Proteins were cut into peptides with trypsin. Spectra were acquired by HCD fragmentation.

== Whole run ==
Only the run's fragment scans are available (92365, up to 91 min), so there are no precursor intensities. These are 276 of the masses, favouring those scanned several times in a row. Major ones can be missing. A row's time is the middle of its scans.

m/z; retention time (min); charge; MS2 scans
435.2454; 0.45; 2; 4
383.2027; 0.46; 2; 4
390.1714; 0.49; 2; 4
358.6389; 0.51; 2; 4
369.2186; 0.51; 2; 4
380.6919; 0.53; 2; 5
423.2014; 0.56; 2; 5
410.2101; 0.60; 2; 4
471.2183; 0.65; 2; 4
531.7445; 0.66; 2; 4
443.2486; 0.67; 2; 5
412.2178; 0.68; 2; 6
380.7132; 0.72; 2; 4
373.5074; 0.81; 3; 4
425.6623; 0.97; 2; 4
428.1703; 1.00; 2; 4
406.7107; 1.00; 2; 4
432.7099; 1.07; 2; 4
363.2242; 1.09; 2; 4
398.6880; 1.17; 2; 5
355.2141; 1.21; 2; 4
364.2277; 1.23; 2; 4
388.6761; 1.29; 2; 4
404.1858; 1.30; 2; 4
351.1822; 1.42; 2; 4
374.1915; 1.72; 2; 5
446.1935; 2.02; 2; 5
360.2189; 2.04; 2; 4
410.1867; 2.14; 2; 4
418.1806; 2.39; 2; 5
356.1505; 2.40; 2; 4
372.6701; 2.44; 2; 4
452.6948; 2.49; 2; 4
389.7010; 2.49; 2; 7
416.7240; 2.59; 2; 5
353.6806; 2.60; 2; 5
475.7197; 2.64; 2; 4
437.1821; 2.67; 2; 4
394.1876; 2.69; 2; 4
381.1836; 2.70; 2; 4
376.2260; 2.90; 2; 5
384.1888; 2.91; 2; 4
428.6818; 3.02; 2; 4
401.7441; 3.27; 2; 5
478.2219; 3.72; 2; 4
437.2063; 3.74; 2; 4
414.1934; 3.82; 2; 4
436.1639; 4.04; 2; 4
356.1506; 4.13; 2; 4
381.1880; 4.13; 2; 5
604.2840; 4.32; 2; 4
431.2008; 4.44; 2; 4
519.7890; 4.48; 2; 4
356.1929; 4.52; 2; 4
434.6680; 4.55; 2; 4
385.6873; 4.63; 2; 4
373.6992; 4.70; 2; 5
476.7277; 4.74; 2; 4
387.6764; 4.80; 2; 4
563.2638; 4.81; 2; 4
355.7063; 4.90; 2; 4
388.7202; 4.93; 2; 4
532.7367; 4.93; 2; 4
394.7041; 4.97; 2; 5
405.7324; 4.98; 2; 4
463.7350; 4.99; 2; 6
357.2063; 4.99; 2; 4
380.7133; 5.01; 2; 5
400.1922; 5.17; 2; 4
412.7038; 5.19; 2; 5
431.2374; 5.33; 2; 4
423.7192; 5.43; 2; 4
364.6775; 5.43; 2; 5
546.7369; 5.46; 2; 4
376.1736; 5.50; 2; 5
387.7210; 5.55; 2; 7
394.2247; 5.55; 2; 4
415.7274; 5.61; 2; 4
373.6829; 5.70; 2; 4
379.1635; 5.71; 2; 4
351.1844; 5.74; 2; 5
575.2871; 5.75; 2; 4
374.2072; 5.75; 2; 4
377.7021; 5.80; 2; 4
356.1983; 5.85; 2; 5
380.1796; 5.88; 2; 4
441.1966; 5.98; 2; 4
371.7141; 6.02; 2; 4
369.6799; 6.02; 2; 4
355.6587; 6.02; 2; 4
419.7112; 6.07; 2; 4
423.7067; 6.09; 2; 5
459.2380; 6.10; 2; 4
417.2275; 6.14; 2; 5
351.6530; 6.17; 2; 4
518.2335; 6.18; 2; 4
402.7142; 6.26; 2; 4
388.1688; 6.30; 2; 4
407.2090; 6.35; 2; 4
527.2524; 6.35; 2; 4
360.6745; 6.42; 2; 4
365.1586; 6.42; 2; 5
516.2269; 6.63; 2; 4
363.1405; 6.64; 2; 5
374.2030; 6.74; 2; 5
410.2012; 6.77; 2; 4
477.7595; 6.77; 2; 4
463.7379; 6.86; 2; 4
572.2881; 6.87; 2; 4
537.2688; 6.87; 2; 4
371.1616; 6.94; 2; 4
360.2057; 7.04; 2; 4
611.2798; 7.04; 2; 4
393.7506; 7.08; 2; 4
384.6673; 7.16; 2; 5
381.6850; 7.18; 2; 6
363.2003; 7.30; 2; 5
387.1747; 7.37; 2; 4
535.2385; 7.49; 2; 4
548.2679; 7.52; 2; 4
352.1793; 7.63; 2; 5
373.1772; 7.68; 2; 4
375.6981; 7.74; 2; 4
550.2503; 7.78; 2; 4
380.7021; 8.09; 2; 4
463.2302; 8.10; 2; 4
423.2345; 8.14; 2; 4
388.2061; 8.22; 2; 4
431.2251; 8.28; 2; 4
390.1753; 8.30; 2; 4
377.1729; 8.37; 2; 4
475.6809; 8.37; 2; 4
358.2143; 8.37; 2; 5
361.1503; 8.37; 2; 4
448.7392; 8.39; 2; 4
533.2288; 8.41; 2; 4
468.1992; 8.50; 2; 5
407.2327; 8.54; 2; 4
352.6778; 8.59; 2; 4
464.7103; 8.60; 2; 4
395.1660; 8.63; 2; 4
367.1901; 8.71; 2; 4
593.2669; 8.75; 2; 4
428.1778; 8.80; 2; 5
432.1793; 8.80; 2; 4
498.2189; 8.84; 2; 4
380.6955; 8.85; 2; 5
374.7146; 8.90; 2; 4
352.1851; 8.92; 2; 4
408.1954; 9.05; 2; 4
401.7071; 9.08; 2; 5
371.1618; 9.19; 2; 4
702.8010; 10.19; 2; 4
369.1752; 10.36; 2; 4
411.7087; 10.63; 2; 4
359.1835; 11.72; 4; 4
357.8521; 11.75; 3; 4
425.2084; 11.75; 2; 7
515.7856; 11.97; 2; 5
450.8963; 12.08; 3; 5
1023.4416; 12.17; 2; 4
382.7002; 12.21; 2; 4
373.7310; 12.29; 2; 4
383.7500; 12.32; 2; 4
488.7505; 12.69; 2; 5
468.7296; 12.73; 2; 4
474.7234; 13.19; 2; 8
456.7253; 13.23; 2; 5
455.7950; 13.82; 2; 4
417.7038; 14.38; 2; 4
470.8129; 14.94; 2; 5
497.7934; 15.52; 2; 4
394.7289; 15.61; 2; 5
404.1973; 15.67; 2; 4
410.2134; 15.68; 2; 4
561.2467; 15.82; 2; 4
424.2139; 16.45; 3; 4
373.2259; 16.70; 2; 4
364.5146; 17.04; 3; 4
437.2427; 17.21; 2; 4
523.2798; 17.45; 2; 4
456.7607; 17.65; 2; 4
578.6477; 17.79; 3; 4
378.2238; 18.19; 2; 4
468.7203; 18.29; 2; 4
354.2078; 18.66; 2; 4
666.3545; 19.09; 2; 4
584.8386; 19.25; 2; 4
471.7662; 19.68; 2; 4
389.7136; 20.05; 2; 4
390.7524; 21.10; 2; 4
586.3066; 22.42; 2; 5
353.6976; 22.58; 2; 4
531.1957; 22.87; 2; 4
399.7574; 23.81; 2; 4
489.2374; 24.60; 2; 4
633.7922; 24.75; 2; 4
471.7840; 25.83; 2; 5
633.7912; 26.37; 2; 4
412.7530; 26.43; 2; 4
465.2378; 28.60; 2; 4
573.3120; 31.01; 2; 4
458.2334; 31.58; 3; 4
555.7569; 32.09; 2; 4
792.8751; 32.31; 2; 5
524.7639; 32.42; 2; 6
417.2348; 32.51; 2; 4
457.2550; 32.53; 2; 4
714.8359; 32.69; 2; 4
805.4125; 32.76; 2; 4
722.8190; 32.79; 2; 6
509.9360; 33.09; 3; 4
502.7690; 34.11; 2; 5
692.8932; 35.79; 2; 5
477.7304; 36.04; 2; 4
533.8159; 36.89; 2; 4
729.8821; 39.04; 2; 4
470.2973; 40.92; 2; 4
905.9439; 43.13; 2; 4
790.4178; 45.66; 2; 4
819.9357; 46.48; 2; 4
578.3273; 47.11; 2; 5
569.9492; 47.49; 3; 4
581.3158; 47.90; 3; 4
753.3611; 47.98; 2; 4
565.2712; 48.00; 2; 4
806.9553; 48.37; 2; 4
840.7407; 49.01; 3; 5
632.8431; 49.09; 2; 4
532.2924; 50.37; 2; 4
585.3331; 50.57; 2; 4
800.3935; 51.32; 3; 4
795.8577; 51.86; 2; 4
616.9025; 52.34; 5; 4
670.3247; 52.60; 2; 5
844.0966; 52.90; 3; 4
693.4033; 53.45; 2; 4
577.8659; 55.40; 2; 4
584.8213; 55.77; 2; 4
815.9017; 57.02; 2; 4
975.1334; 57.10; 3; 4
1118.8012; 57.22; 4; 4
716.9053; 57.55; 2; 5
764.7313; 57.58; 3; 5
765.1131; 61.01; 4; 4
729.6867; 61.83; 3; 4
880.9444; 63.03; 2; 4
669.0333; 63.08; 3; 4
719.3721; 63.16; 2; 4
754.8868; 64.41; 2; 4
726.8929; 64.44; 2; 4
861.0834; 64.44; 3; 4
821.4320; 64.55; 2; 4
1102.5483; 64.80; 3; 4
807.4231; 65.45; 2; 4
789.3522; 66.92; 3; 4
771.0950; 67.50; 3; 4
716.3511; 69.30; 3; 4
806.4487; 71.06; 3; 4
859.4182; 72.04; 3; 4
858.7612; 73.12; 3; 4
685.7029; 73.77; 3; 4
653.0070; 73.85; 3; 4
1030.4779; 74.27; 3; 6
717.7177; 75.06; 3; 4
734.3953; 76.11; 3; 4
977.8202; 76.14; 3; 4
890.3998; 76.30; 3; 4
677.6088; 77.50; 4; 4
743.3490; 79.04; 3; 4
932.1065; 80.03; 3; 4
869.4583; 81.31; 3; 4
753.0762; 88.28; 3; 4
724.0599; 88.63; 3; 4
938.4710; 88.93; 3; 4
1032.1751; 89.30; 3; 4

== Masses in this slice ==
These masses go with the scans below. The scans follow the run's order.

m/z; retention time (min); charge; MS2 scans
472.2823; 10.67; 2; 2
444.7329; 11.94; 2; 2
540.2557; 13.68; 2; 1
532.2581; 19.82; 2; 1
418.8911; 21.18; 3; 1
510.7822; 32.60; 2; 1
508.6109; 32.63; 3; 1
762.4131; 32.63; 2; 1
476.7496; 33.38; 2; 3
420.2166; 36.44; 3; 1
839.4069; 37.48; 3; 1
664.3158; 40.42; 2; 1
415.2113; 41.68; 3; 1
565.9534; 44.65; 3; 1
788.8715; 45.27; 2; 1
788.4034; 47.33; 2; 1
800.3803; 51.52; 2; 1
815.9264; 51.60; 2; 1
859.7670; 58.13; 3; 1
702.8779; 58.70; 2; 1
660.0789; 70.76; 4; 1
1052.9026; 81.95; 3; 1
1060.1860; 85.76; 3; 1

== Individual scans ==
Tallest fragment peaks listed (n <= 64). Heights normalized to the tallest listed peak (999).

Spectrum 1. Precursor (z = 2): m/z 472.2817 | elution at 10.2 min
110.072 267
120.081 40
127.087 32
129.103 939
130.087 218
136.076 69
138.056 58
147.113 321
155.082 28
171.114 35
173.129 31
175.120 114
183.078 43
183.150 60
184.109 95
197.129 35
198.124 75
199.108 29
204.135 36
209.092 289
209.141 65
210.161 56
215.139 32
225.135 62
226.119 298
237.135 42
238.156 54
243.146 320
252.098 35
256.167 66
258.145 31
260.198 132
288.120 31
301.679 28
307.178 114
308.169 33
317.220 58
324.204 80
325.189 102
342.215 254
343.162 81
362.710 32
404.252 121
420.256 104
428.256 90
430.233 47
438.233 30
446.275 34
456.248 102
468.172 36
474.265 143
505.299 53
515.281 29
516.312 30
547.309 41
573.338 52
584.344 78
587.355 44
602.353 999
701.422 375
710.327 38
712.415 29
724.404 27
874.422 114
Ion assignments: y1 +K = 147.113, y2 +L = 260.198, y3 +G = 317.220, y4 +S = 404.252, y5 +T = 505.299, y6 +P = 602.353, y6 2+ = 301.679, y7 +V = 701.422, b2 +NK = 243.146, b3 +V = 342.215, y1-H2O = 129.103, y1-NH3 = 130.087, y6-H2O = 584.344, b2-H2O = 225.135, b2-NH3 = 226.119, b3-H2O = 324.204, b3-NH3 = 325.189, int(GL) = 171.114, int(VP) = 197.129, int(PT) = 199.108, int(SGL) = 258.145, int(PTSG) = 343.162, int(PTSGL) = 456.248
Proposed peptide: NKVPTSGLK
P(correct): 0.99

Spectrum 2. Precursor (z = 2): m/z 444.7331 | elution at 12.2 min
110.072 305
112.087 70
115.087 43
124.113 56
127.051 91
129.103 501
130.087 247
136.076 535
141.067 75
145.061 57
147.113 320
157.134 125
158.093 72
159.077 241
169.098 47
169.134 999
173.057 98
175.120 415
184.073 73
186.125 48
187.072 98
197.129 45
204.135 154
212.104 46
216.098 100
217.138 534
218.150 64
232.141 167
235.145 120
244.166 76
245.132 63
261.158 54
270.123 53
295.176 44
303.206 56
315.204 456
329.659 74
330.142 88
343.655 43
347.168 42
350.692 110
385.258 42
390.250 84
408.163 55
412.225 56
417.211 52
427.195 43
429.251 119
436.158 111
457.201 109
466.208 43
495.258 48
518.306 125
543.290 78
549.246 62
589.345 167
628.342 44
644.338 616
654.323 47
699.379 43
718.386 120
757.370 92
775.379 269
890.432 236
Ion assignments: y1 +K = 147.113, y2 +A = 218.150, y3 +P = 315.204, y4 +N = 429.251, y5 +N = 543.290, y6 +T = 644.338, y7 +M = 775.379, b2 +LM = 245.132, y1-H2O = 129.103, y1-NH3 = 130.087, y4-NH3 = 412.225, y7-H2O = 757.370, a2 = 217.138, int(TNN) = 330.142, int(TNNP) = 427.195
Proposed peptide: LMTNNPAK
P(correct): 0.99

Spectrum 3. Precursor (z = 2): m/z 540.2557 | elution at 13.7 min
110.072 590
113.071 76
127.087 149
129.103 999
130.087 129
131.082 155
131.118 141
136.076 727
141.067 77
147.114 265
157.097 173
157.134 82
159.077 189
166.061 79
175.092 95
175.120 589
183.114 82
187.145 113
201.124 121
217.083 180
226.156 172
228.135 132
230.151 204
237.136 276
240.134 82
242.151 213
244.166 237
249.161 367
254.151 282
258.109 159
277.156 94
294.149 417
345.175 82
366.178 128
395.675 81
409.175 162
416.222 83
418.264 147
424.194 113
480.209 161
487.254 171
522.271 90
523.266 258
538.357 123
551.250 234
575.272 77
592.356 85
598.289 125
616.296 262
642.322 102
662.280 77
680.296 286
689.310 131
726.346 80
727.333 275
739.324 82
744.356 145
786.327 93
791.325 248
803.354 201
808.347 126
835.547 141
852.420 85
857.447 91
Ion assignments: y1 +K = 147.114, y2 +M[+15.9949] = 294.149, y3 +D = 409.175, y4 +A = 480.209, y5 +A = 551.250, y6 +E = 680.296, y7 +Q = 808.347, b2 +GT = 159.077, y1-H2O = 129.103, y1-NH3 = 130.087, y2-CH4SO = 230.151, y3-CH4SO = 345.175, y5-CH4SO = 487.254, y6-CH4SO = 616.296, y6-H2O = 662.280, y7-CH4SO = 744.356, y7-NH3 = 791.325, y7-H2O 2+ = 395.675, b2-H2O = 141.067, b3-H2O = 254.151, a2 = 131.082, a3 = 244.166, int(AAD) = 258.109
Proposed peptide: GTIQEAADM[+15.9949]K
P(correct): 0.99

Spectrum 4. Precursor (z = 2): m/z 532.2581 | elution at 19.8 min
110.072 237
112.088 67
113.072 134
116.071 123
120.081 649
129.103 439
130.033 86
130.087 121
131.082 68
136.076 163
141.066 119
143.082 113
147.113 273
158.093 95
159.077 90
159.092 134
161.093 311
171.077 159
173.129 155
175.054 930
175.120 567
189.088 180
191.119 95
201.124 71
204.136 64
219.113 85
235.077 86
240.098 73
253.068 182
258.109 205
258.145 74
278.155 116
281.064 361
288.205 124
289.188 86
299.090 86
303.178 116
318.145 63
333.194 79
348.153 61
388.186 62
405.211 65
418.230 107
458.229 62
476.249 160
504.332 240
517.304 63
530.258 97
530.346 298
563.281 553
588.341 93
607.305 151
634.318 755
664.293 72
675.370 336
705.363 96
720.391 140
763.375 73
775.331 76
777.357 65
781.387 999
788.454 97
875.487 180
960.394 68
Against scan 3, this peptide measures about 16.00 Da lighter. Recurring here: that scan's b2 and y1. Shifted by that mass: scan 3's y2 to 278.155, y6 to 664.293.
Ion assignments: y1 +K = 147.113, y2 +M = 278.155, y6 = 664.293, b2 +GT = 159.077, y1-H2O = 129.103, y1-NH3 = 130.087, y7-NH3 = 775.331, b2-H2O = 141.066, a2 = 131.082
Proposed peptide: GTIQEAADMK
P(correct): 0.90

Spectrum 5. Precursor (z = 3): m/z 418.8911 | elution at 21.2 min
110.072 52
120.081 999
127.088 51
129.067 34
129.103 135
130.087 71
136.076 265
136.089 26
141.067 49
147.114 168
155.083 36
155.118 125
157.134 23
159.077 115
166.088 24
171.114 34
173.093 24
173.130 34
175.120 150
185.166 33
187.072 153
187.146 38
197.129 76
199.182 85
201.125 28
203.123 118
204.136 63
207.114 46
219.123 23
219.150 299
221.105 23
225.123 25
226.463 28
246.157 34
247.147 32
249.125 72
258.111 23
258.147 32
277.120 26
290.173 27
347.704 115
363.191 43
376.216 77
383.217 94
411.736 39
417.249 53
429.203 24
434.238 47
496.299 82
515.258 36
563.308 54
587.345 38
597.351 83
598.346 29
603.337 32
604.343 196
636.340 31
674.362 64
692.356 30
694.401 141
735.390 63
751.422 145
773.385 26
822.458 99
Ion assignments: y1 +R = 175.120, y2 +A = 246.157, y3 +H = 383.217, y4 +L = 496.299, y5 +T = 597.351, y6 +P = 694.401, y6 2+ = 347.704, y7 +G = 751.422, y7 2+ = 376.216, y8 +A = 822.458, y8 2+ = 411.736, b2 +FV = 247.147, y5-H2O 2+ = 290.173, a2 = 219.150, int(GP-CO) = 127.088, int(AG) = 129.067, int(GP) = 155.083, int(GE-CO) = 159.077, int(GE) = 187.072, int(GEA) = 258.111, immonium H = 110.072, immonium F = 120.081
Proposed peptide: FVGEAGPTLHAR
P(correct): 0.99

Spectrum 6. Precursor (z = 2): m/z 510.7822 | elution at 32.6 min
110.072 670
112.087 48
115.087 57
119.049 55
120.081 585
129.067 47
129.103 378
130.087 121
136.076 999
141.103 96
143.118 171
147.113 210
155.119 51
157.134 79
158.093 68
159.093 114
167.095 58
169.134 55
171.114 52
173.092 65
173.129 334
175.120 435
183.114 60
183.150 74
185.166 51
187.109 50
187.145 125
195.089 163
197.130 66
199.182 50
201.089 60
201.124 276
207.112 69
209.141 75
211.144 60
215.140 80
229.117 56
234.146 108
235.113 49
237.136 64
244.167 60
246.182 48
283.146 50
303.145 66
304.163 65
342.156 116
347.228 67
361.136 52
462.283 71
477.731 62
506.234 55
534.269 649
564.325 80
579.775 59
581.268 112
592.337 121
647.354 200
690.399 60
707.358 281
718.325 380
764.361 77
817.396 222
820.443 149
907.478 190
Ion assignments: y1 +K = 147.113, y2 +S = 234.146, y3 +L = 347.228, y6 +SSA = 592.337, y7 +D = 707.358, y8 +I = 820.443, y9 +S = 907.478, b2 +LS = 201.124, y1-H2O = 129.103, y1-NH3 = 130.087, b2-H2O = 183.114, a2 = 173.129, int(DSSA) = 361.136
Proposed peptide: LSIDSSALSK
P(correct): 0.99
Further peaks fit a co-eluting peptide: YRVDIAYFGHVHNYER, 4+, precursor 510.50. Ions: y1 = 175.120, y2 = 304.163, b4 = 534.269, y4 = 581.268, b5 = 647.354, y5 = 718.325, y6 = 817.396

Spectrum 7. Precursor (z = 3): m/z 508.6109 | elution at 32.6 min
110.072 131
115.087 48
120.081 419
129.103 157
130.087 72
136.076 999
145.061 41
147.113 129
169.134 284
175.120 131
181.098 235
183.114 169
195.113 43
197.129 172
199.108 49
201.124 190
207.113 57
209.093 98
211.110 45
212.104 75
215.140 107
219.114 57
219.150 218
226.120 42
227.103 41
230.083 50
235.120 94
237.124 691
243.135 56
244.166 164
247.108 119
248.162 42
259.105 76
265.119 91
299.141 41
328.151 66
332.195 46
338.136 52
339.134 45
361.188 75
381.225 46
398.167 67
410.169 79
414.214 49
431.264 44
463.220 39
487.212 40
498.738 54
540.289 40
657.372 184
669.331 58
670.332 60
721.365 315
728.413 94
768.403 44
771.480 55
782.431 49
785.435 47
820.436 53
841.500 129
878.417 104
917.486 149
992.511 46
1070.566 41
Ion assignments: y1 +K = 147.113, y5 = 657.372, y6 +A = 728.413, y7 +I = 841.500, b5 = 487.212, y1-H2O = 129.103, y1-NH3 = 130.087, b2-H2O = 211.110, a2 = 201.124, int(SGN) = 259.105, int(HLY) = 414.214, immonium H = 110.072, immonium Y = 136.076
Proposed peptide: EVSGNPVIAPHLYK
P(correct): 0.90

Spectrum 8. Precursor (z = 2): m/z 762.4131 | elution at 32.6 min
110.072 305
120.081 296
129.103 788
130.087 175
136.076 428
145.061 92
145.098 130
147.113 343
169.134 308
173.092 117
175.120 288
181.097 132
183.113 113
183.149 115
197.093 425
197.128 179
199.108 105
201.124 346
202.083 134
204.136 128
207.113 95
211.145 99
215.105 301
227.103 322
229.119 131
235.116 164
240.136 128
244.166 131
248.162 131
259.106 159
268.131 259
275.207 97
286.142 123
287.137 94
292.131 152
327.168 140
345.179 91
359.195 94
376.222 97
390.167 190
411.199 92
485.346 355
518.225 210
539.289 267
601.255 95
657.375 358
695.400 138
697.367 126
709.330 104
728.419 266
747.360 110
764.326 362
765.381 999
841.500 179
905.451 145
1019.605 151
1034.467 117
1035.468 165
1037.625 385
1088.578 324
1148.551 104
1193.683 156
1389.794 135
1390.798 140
The same neutral mass as scan 7, at another charge and at about the same time. Recurring here: scan 7's y1, y5, y6 and y7.
Ion assignments: y1 +K = 147.113, y5 = 657.375, y6 +A = 728.419, y7 +I = 841.500, y9 +PV = 1037.625, b2 +EV = 229.119, y1-H2O = 129.103, y1-NH3 = 130.087, a2 = 201.124, int(SGN) = 259.106, immonium H = 110.072, immonium Y = 136.076
Proposed peptide: EVSGNPVIAPHLYK
P(correct): 0.85

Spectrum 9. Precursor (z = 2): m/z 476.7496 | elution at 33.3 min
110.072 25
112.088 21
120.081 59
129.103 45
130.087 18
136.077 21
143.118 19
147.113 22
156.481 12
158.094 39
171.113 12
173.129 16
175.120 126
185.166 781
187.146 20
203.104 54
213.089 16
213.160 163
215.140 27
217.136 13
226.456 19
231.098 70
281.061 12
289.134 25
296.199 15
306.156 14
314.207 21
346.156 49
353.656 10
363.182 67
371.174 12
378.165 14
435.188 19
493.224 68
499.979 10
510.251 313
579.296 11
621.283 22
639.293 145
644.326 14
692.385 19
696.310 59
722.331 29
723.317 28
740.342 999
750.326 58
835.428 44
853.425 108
Ion assignments: y1 +R = 175.120, y3 +GM = 363.182, y4 +F = 510.251, y5 +E = 639.293, y6 +T = 740.342, y7 +I = 853.425, b2 +VI = 213.160, b3 +T = 314.207, y1-NH3 = 158.094, y2-NH3 = 289.134, y3-NH3 = 346.156, y4-NH3 = 493.224, y5-H2O = 621.283, y6-H2O = 722.331, y6-NH3 = 723.317, b3-H2O = 296.199, a2 = 185.166, int(IT-CO) = 187.146, int(TE-CO) = 203.104, int(TE-H2O) = 213.089, int(IT) = 215.140, int(TE) = 231.098, int(TEF) = 378.165, int(TEFG) = 435.188, immonium R-NH3 = 112.088, immonium F = 120.081
Proposed peptide: VITEFGMR
P(correct): 0.99

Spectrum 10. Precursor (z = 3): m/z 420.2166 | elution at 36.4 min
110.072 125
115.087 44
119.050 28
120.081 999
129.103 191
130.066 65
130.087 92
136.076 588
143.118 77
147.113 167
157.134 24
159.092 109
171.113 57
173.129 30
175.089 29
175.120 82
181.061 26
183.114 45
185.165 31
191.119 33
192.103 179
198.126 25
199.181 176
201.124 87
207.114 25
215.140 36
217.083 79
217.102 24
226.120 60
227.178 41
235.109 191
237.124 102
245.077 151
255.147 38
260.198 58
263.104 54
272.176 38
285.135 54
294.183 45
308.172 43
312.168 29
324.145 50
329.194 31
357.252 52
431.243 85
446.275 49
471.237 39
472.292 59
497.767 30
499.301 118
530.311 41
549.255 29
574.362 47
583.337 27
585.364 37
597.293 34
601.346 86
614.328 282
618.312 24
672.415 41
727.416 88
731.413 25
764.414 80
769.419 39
Ion assignments: y1 +K = 147.113, y2 +L = 260.198, y3 +W = 446.275, y4 +H = 583.337, y5 +W = 769.419, y7 2+ +PQ = 497.767, y1-H2O = 129.103, y1-NH3 = 130.087, a2 = 237.124, int(PQWH) = 549.255, immonium H = 110.072, immonium Y = 136.076, immonium W = 159.092
Proposed peptide: YTPQWHWLK
P(correct): 0.95
Further peaks fit a co-eluting peptide: FDEVYAVHFK, 3+, precursor 418.88. Ions: b2 = 263.104, y2 = 294.183, y3 = 431.243, y4 = 530.311, y5 = 601.346, y6 = 764.414

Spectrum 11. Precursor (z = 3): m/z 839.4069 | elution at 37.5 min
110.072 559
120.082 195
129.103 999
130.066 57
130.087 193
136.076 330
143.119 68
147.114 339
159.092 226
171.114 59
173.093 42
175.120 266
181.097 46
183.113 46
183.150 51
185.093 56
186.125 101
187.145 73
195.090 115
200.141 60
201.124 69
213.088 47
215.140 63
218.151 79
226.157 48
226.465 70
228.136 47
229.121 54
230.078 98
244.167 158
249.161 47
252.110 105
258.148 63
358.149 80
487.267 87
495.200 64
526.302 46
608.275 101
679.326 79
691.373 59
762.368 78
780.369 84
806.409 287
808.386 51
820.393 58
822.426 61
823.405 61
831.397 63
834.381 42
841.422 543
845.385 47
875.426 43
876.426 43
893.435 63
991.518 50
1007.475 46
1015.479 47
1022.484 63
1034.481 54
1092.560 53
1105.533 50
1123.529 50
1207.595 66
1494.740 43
Ion assignments: y1 +K = 147.114, y2 +A = 218.151, y7 = 806.409, y9 +GK = 991.518, y10 +T = 1092.560, y11 +D = 1207.595, y13 +TW = 1494.740, b2 +HN = 252.110, b4 +DQ = 495.200, b5 +I = 608.275, b6 +A = 679.326, b7 +T = 780.369, b8 +L = 893.435, b9 +E = 1022.484, b10 +T = 1123.529, y1-H2O = 129.103, y1-NH3 = 130.087, y2-H2O = 200.141, y2-NH3 = 201.124, y9-H2O 2+ = 487.267, b7-H2O = 762.368, b8-H2O = 875.426, b8-NH3 = 876.426, b10-H2O = 1105.533, int(AT) = 173.093, int(GK) = 186.125, int(TL-CO) = 187.145, int(TL) = 215.140, int(KP) = 226.157, int(ND) = 230.078, immonium H = 110.072, immonium Y = 136.076, immonium W = 159.092
Proposed peptide: HNDQIATLETWDTGKPYEQAAK
P(correct): 0.99

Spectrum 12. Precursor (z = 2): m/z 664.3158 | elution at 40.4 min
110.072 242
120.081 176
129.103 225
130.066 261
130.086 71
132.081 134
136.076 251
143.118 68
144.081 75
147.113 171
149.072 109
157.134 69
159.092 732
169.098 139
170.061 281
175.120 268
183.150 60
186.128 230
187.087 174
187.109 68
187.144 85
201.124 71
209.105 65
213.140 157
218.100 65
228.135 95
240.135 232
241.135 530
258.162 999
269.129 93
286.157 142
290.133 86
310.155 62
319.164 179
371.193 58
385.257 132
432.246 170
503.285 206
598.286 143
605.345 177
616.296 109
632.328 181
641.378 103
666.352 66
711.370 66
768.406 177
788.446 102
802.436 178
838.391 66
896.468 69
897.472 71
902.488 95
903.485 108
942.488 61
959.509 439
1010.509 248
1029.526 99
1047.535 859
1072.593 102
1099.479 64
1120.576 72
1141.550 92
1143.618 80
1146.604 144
Ion assignments: y1 +R = 175.120, y5 = 605.345, y6 +Y = 768.406, y7 +Q = 896.468, y8 +N = 1010.509, y9 +M = 1141.550, a2 = 290.133, immonium Y = 136.076, immonium W = 159.092, y7 iso1 = 897.472
Proposed peptide: WMNQYGPIYR
P(correct): 0.99

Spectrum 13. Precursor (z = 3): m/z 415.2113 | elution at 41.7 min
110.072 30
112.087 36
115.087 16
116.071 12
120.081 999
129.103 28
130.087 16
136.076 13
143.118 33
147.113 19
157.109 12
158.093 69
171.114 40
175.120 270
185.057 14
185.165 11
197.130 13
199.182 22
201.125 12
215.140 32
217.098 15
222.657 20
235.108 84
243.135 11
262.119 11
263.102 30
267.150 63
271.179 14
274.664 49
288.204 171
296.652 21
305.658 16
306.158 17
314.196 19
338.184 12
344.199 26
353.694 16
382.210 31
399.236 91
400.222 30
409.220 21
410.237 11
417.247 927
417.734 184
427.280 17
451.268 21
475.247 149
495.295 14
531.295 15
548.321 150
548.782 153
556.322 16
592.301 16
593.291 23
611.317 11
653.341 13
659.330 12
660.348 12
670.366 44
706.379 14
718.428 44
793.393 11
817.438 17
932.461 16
Ion assignments: y1 +R = 175.120, y3 2+ +IR = 222.657, y5 2+ +NE = 344.199, y6 2+ +F = 417.734, y7 2+ +D = 475.247, y8 2+ +F = 548.782, y1-H2O = 157.109, y1-NH3 = 158.093, y2-NH3 = 314.196, y3-NH3 = 427.280, y4-NH3 = 556.322, y5-NH3 = 670.366, y6-NH3 = 817.438, y6-NH3 2+ = 409.220, y7-NH3 = 932.461, a2 = 267.150, int(EI-CO) = 215.140, int(FD-CO) = 235.108, int(EI) = 243.135, int(FN) = 262.119, int(FD) = 263.102, int(EIR) = 399.236, immonium R-NH3 = 112.087, immonium F = 120.081
Proposed peptide: FFDFNEIRR
P(correct): 0.99

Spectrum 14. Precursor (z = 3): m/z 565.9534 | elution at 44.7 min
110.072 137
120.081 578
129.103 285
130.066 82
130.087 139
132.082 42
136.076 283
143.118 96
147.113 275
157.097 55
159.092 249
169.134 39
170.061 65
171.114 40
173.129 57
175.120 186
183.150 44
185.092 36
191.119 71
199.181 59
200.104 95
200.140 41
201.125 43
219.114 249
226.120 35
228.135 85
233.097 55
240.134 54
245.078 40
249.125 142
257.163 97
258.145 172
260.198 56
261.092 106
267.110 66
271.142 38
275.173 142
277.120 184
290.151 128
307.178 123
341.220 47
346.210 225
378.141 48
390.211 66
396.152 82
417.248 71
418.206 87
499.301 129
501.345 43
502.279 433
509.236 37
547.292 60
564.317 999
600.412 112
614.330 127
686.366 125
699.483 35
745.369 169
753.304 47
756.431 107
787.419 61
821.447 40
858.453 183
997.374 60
Ion assignments: y1 +K = 147.113, y2 +I = 260.198, y4 +QI = 501.345, y5 +V = 600.412, y6 +V = 699.483, b2 +EH = 267.110, b3 +E = 396.152, b4 +L = 509.236, b6 +ED = 753.304, b8 +ED = 997.374, y1-H2O = 129.103, y1-NH3 = 130.087, b3-H2O = 378.141, immonium H = 110.072
Proposed peptide: EHELEDEDVVQIIK
P(correct): 0.90

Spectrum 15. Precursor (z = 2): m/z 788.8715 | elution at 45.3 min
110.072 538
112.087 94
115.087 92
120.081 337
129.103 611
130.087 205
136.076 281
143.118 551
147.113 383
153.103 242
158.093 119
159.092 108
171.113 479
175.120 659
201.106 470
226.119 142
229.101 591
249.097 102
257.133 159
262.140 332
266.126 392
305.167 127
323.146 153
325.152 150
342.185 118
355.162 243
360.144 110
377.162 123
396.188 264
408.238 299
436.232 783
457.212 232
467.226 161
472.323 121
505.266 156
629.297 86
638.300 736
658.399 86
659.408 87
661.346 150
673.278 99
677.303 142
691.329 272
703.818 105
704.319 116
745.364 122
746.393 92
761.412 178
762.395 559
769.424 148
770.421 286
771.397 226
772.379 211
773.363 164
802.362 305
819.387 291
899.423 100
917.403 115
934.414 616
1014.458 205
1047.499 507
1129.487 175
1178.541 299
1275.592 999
Ion assignments: y1 +K = 147.113, y2 +D = 262.140, y4 +KD = 505.266, y6 +GE = 691.329, y7 +Q = 819.387, y8 +D = 934.414, y9 +I = 1047.499, y10 +M = 1178.541, y11 +P = 1275.592, y11 2+ = 638.300, y12 2+ +M = 703.818, b2 +GL = 171.113, y1-H2O = 129.103, y1-NH3 = 130.087, y3-NH3 = 360.144, y7-NH3 = 802.362, y11-H2O 2+ = 629.297, b2-H2O = 153.103, a2 = 143.118, int(LMP) = 342.185, int(PMID) = 457.212, y12 2+ iso1 = 704.319
Proposed peptide: GLMPMIDQGEKDDK
P(correct): 0.99

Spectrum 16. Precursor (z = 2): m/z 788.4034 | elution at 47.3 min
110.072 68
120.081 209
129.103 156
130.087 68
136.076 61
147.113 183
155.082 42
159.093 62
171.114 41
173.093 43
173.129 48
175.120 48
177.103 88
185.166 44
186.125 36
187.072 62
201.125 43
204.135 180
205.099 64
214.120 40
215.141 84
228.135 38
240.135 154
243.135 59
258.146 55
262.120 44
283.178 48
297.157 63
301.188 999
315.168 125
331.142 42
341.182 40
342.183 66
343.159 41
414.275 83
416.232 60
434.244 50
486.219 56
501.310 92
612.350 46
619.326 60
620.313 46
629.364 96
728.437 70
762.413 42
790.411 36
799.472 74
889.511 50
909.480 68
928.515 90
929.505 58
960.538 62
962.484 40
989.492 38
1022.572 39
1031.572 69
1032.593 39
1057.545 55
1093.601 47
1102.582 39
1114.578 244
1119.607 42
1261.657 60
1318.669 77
Ion assignments: y1 +K = 147.113, y2 +G = 204.135, y3 +P = 301.188, y4 +L = 414.275, y5 +S = 501.310, y6 +Q = 629.364, y7 +V = 728.437, y8 +A = 799.472, y9 +E = 928.515, y11 +GE = 1114.578, y12 +F = 1261.657, y13 +G = 1318.669, b3 +GSL = 258.146, b4 +G = 315.168, y1-H2O = 129.103, y1-NH3 = 130.087, y2-H2O = 186.125, y3-H2O = 283.178, b3-H2O = 240.135, b4-H2O = 297.157, int(PG) = 155.082, int(LG) = 171.114, int(SL-CO) = 173.129, int(GF-CO) = 177.103, int(GE) = 187.072, int(SL) = 201.125, int(GF) = 205.099, int(VQ) = 228.135, int(GFG) = 262.120, immonium F = 120.081
Proposed peptide: GSLGFGEEAVQSLPGK
P(correct): 0.99

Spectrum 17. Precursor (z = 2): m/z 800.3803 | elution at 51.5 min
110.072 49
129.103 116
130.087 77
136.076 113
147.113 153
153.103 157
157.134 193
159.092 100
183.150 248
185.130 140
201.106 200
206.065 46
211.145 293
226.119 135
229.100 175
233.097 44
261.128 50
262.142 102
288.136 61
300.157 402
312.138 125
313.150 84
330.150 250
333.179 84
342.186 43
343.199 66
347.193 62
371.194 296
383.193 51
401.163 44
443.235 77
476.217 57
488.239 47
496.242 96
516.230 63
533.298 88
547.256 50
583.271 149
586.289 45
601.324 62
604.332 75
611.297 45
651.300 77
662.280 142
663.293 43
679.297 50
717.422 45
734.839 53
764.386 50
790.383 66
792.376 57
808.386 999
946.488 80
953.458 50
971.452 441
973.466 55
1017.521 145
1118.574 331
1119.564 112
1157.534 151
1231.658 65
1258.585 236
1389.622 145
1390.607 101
Ion assignments: y1 +K = 147.113, y2 +D = 262.142, y3 +A = 333.179, y4 +Y = 496.242, y5 +S = 583.271, y7 +PQ = 808.386, y8 +Y = 971.452, y9 +W = 1157.534, y10 +T = 1258.585, y11 +M = 1389.622, b2 +LP = 211.145, b3 +M = 342.186, b4 +T = 443.235, b6 +WY = 792.376, y1-H2O = 129.103, y1-NH3 = 130.087, y7-H2O = 790.383, y12-H2O 2+ = 734.839, b5-H2O = 611.297, a2 = 183.150, a6 = 764.386, int(PM-CO) = 201.106, int(PQ) = 226.119, int(PM) = 229.100, int(MT) = 233.097, int(TW) = 288.136, int(PMT-H2O) = 312.138, int(PQS) = 313.150, int(PMT) = 330.150, int(YPQS) = 476.217, int(PMTW) = 516.230, int(PQSYA) = 547.256, int(PQSYAD) = 662.280, int(PMTWY) = 679.297, immonium Y = 136.076, immonium W = 159.092
Proposed peptide: LPMTWYPQSYADK
P(correct): 0.99

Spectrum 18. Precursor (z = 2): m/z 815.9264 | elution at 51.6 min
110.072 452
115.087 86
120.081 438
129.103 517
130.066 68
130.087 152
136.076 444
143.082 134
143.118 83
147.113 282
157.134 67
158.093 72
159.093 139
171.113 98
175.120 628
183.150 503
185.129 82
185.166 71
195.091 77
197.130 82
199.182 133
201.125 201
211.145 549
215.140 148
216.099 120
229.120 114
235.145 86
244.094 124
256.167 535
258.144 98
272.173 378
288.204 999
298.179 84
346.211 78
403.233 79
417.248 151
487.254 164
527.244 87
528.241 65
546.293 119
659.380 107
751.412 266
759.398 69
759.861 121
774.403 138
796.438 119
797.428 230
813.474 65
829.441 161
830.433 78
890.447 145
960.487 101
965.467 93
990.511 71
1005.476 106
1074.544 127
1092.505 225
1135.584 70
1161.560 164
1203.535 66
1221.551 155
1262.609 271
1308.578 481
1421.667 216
Ion assignments: y1 +K = 147.113, y3 +AQ = 346.211, y4 +A = 417.248, y5 +E = 546.293, y6 +I = 659.380, y7 +D = 774.403, y8 +W = 960.487, y10 +SN = 1161.560, y11 +T = 1262.609, b2 +AA = 143.082, b3 +L = 256.167, y1-H2O = 129.103, y1-NH3 = 130.087, y2-NH3 = 258.144, a2 = 115.087, immonium W = 159.093
Proposed peptide: AALITSNWDIEAAQK
P(correct): 0.99
Further peaks fit a co-eluting peptide: LPLSESDMQVELDR, 2+, precursor 816.40. Ions: y1 = 175.120, b2 = 211.145, y3 = 403.233, y7 = 890.447, y8 = 1005.476, y9 = 1092.505, y10 = 1221.551, y11 = 1308.578, y12 = 1421.667

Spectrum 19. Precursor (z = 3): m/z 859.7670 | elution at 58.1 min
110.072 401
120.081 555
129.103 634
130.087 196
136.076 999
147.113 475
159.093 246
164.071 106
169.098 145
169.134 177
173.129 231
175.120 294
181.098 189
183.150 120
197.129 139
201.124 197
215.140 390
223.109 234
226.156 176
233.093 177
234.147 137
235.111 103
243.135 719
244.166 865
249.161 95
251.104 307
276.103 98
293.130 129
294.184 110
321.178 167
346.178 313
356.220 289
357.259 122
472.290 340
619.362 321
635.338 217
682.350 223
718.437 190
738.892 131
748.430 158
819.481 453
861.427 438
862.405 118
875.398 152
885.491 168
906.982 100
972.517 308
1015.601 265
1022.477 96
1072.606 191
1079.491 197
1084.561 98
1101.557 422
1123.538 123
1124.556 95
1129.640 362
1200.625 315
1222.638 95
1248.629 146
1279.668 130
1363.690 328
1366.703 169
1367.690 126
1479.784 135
Ion assignments: y1 +K = 147.113, y2 +P = 244.166, y11 = 1222.638, y12 +G = 1279.668, y13 +S = 1366.703, y14 +L = 1479.784, y17 2+ +SFV = 906.982, b2 +YS = 251.104, y1-H2O = 129.103, y1-NH3 = 130.087, y2-H2O = 226.156, b2-H2O = 233.093, b3-H2O = 346.178, a2 = 223.109, immonium H = 110.072, immonium F = 120.081, immonium Y = 136.076
Proposed peptide: YSLADSQSFVLSGPHNDTTSILPK
P(correct): 0.90

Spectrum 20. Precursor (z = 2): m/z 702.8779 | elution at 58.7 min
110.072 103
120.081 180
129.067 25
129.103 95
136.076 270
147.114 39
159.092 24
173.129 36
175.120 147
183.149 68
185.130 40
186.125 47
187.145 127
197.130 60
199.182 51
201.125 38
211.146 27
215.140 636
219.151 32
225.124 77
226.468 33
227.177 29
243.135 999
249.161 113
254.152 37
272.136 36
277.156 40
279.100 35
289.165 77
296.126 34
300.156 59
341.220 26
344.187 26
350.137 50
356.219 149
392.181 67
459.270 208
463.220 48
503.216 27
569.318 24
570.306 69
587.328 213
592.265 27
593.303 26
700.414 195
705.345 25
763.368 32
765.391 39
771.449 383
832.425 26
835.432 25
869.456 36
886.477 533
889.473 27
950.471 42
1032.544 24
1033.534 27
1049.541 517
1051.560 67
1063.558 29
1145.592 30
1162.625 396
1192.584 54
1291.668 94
Ion assignments: y1 +R = 175.120, y2 +N = 289.165, y4 +GI = 459.270, y5 +Q = 587.328, y6 +L = 700.414, y7 +A = 771.449, y8 +D = 886.477, y9 +Y = 1049.541, y10 +L = 1162.625, y11 +E = 1291.668, b2 +IE = 243.135, b3 +L = 356.219, b6 +YDA = 705.345, y2-NH3 = 272.136, y5-NH3 = 570.306, y8-NH3 = 869.456, y10-NH3 = 1145.592, b2-H2O = 225.124, a2 = 215.140, int(AL) = 185.130, int(LY-CO) = 249.161, int(LY) = 277.156, int(YD) = 279.100, int(DAL) = 300.156, int(YDA) = 350.137, int(LYD) = 392.181, int(LYDA) = 463.220, immonium Y = 136.076
Proposed peptide: IELYDALQGINR
P(correct): 0.99

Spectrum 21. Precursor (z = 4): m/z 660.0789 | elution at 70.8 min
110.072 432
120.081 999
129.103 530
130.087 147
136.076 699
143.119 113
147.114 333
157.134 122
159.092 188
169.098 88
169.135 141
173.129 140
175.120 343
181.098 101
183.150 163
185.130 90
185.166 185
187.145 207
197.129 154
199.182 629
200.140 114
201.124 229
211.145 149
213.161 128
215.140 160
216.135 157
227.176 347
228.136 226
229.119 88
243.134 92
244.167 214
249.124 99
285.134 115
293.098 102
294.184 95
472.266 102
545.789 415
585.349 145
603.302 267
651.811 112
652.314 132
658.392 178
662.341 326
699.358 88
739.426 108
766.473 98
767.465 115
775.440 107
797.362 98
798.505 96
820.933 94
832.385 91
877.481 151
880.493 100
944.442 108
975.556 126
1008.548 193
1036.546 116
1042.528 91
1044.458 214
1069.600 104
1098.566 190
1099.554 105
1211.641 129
Ion assignments: y1 +K = 147.114, y7 = 797.362, y8 +F = 944.442, y21 4+ = 603.302, b2 +VQ = 228.136, b4 +ML = 472.266, b5 +L = 585.349, y1-H2O = 129.103, y1-NH3 = 130.087, y2-NH3 = 201.124, a2 = 200.140, immonium H = 110.072, immonium F = 120.081, immonium Y = 136.076
Proposed peptide: VQMLLPVTIGDYTDFFSSMHHAK
P(correct): 0.65

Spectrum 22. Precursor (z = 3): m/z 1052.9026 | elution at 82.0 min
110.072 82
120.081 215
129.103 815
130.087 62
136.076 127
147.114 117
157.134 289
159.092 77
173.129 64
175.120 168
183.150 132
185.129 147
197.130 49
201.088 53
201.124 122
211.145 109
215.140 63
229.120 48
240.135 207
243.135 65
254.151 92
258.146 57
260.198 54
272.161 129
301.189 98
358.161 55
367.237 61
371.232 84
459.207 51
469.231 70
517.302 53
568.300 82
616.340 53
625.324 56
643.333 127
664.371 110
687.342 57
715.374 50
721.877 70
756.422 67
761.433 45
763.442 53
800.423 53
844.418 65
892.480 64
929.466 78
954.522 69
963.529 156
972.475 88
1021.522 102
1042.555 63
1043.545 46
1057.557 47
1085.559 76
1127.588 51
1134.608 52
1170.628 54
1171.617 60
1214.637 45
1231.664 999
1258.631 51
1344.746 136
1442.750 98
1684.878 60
Ion assignments: y1 +K = 147.114, y2 +L = 260.198, y4 +EQ = 517.302, y5 +F = 664.371, y6 +V = 763.442, y7 +E = 892.480, y8 +E = 1021.522, y9 +I = 1134.608, y10 +P = 1231.664, y10 2+ = 616.340, y11 +I = 1344.746, b2 +AI = 185.129, b3 +S = 272.161, b6 +LEE = 643.333, b7 +I = 756.422, b10 +KNE = 1127.588, b13 +TVD = 1442.750, b13 2+ = 721.877, b15 +LE = 1684.878, b17 2+ +KI = 963.529, y1-H2O = 129.103, y1-NH3 = 130.087, y3-NH3 = 371.232, y10-NH3 = 1214.637, b3-H2O = 254.151, b4-H2O = 367.237, b6-H2O = 625.324, b17-H2O 2+ = 954.522, a2 = 157.134, int(IS-CO) = 173.129, int(IP-CO) = 183.150, int(IS) = 201.124, int(IP) = 211.145, int(LE-CO) = 215.140, int(DL) = 229.120, int(EK-H2O) = 240.135, int(LE) = 243.135, int(EK) = 258.146, int(DLE) = 358.161, int(PIEE) = 469.231, int(PIEEV) = 568.300, int(PIEEVF) = 715.374, immonium F = 120.081
Proposed peptide: AISLEEIKNETVDLEKIPIEEVFEQLK
P(correct): 0.99

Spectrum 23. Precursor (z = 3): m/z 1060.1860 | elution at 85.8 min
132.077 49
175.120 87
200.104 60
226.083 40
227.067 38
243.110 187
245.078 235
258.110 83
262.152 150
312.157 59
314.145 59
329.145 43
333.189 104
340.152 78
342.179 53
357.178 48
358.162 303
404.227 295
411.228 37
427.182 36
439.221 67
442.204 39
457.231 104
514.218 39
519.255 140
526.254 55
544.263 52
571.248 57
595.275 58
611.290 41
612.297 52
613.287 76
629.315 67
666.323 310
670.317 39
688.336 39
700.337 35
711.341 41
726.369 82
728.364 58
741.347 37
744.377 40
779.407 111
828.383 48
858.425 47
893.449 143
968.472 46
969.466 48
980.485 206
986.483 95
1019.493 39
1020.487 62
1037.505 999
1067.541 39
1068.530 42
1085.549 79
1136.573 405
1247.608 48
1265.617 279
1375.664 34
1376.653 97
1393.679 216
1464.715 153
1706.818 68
Ion assignments: y1 +R = 175.120, y2 +S = 262.152, y3 +A = 333.189, y4 +A = 404.227, y5 +D = 519.255, y6 +F = 666.323, y7 +I = 779.407, y8 +N = 893.449, y9 +S = 980.485, y10 +G = 1037.505, y11 +V = 1136.573, y12 +Q[+0.9840] = 1265.617, y13 +Q = 1393.679, y14 +A = 1464.715, y16 +NQ = 1706.818, b2 +ED = 245.078, b3 +I = 358.162, b4 +V = 457.231, b5 +S = 544.263, b7 +SL = 744.377, b8 +N = 858.425, b9 +Q = 986.483, b10 +V = 1085.549, y10-H2O = 1019.493, y10-NH3 = 1020.487, y12-H2O = 1247.608, y13-H2O = 1375.664, y13-NH3 = 1376.653, y13-H2O 2+ = 688.336, b2-H2O = 227.067, b3-H2O = 340.152, b4-H2O = 439.221, b5-H2O = 526.254, b6-H2O = 613.287, b7-H2O = 726.369, b9-H2O = 968.472, b10-H2O = 1067.541, b10-NH3 = 1068.530, int(QA) = 200.104, int(NQ) = 243.110, int(QQ[+0.9840]) = 258.110, int(NQA) = 314.145, int(AQQ[+0.9840]) = 329.145, int(NQV) = 342.179, int(QVE) = 357.178, int(NQAQ) = 442.204
Proposed peptide: EDIVSSLNQVESAVNQAQQ[+0.9840]VGSNIFDAASR picked at isotope +1
P(correct): 0.90

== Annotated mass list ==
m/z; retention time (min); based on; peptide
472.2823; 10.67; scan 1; NKVPTSGLK
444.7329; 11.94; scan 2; LMTNNPAK
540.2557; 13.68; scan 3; GTIQEAADM[+15.9949]K
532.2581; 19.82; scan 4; GTIQEAADMK
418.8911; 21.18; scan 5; FVGEAGPTLHAR
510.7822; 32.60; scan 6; LSIDSSALSK
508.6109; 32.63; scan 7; EVSGNPVIAPHLYK
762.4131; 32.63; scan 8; EVSGNPVIAPHLYK
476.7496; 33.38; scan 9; VITEFGMR
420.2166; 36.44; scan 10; YTPQWHWLK
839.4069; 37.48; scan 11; HNDQIATLETWDTGKPYEQAAK
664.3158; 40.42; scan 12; WMNQYGPIYR
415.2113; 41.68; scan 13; FFDFNEIRR
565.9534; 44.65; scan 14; EHELEDEDVVQIIK
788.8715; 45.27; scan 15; GLMPMIDQGEKDDK
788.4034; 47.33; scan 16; GSLGFGEEAVQSLPGK
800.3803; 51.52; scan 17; LPMTWYPQSYADK
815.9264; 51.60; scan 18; AALITSNWDIEAAQK
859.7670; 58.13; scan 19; YSLADSQSFVLSGPHNDTTSILPK
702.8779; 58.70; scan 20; IELYDALQGINR
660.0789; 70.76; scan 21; VQMLLPVTIGDYTDFFSSMHHAK (uncertain)
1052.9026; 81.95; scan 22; AISLEEIKNETVDLEKIPIEEVFEQLK
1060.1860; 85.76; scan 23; EDIVSSLNQVESAVNQAQQ[+0.9840]VGSNIFDAASR picked at isotope +1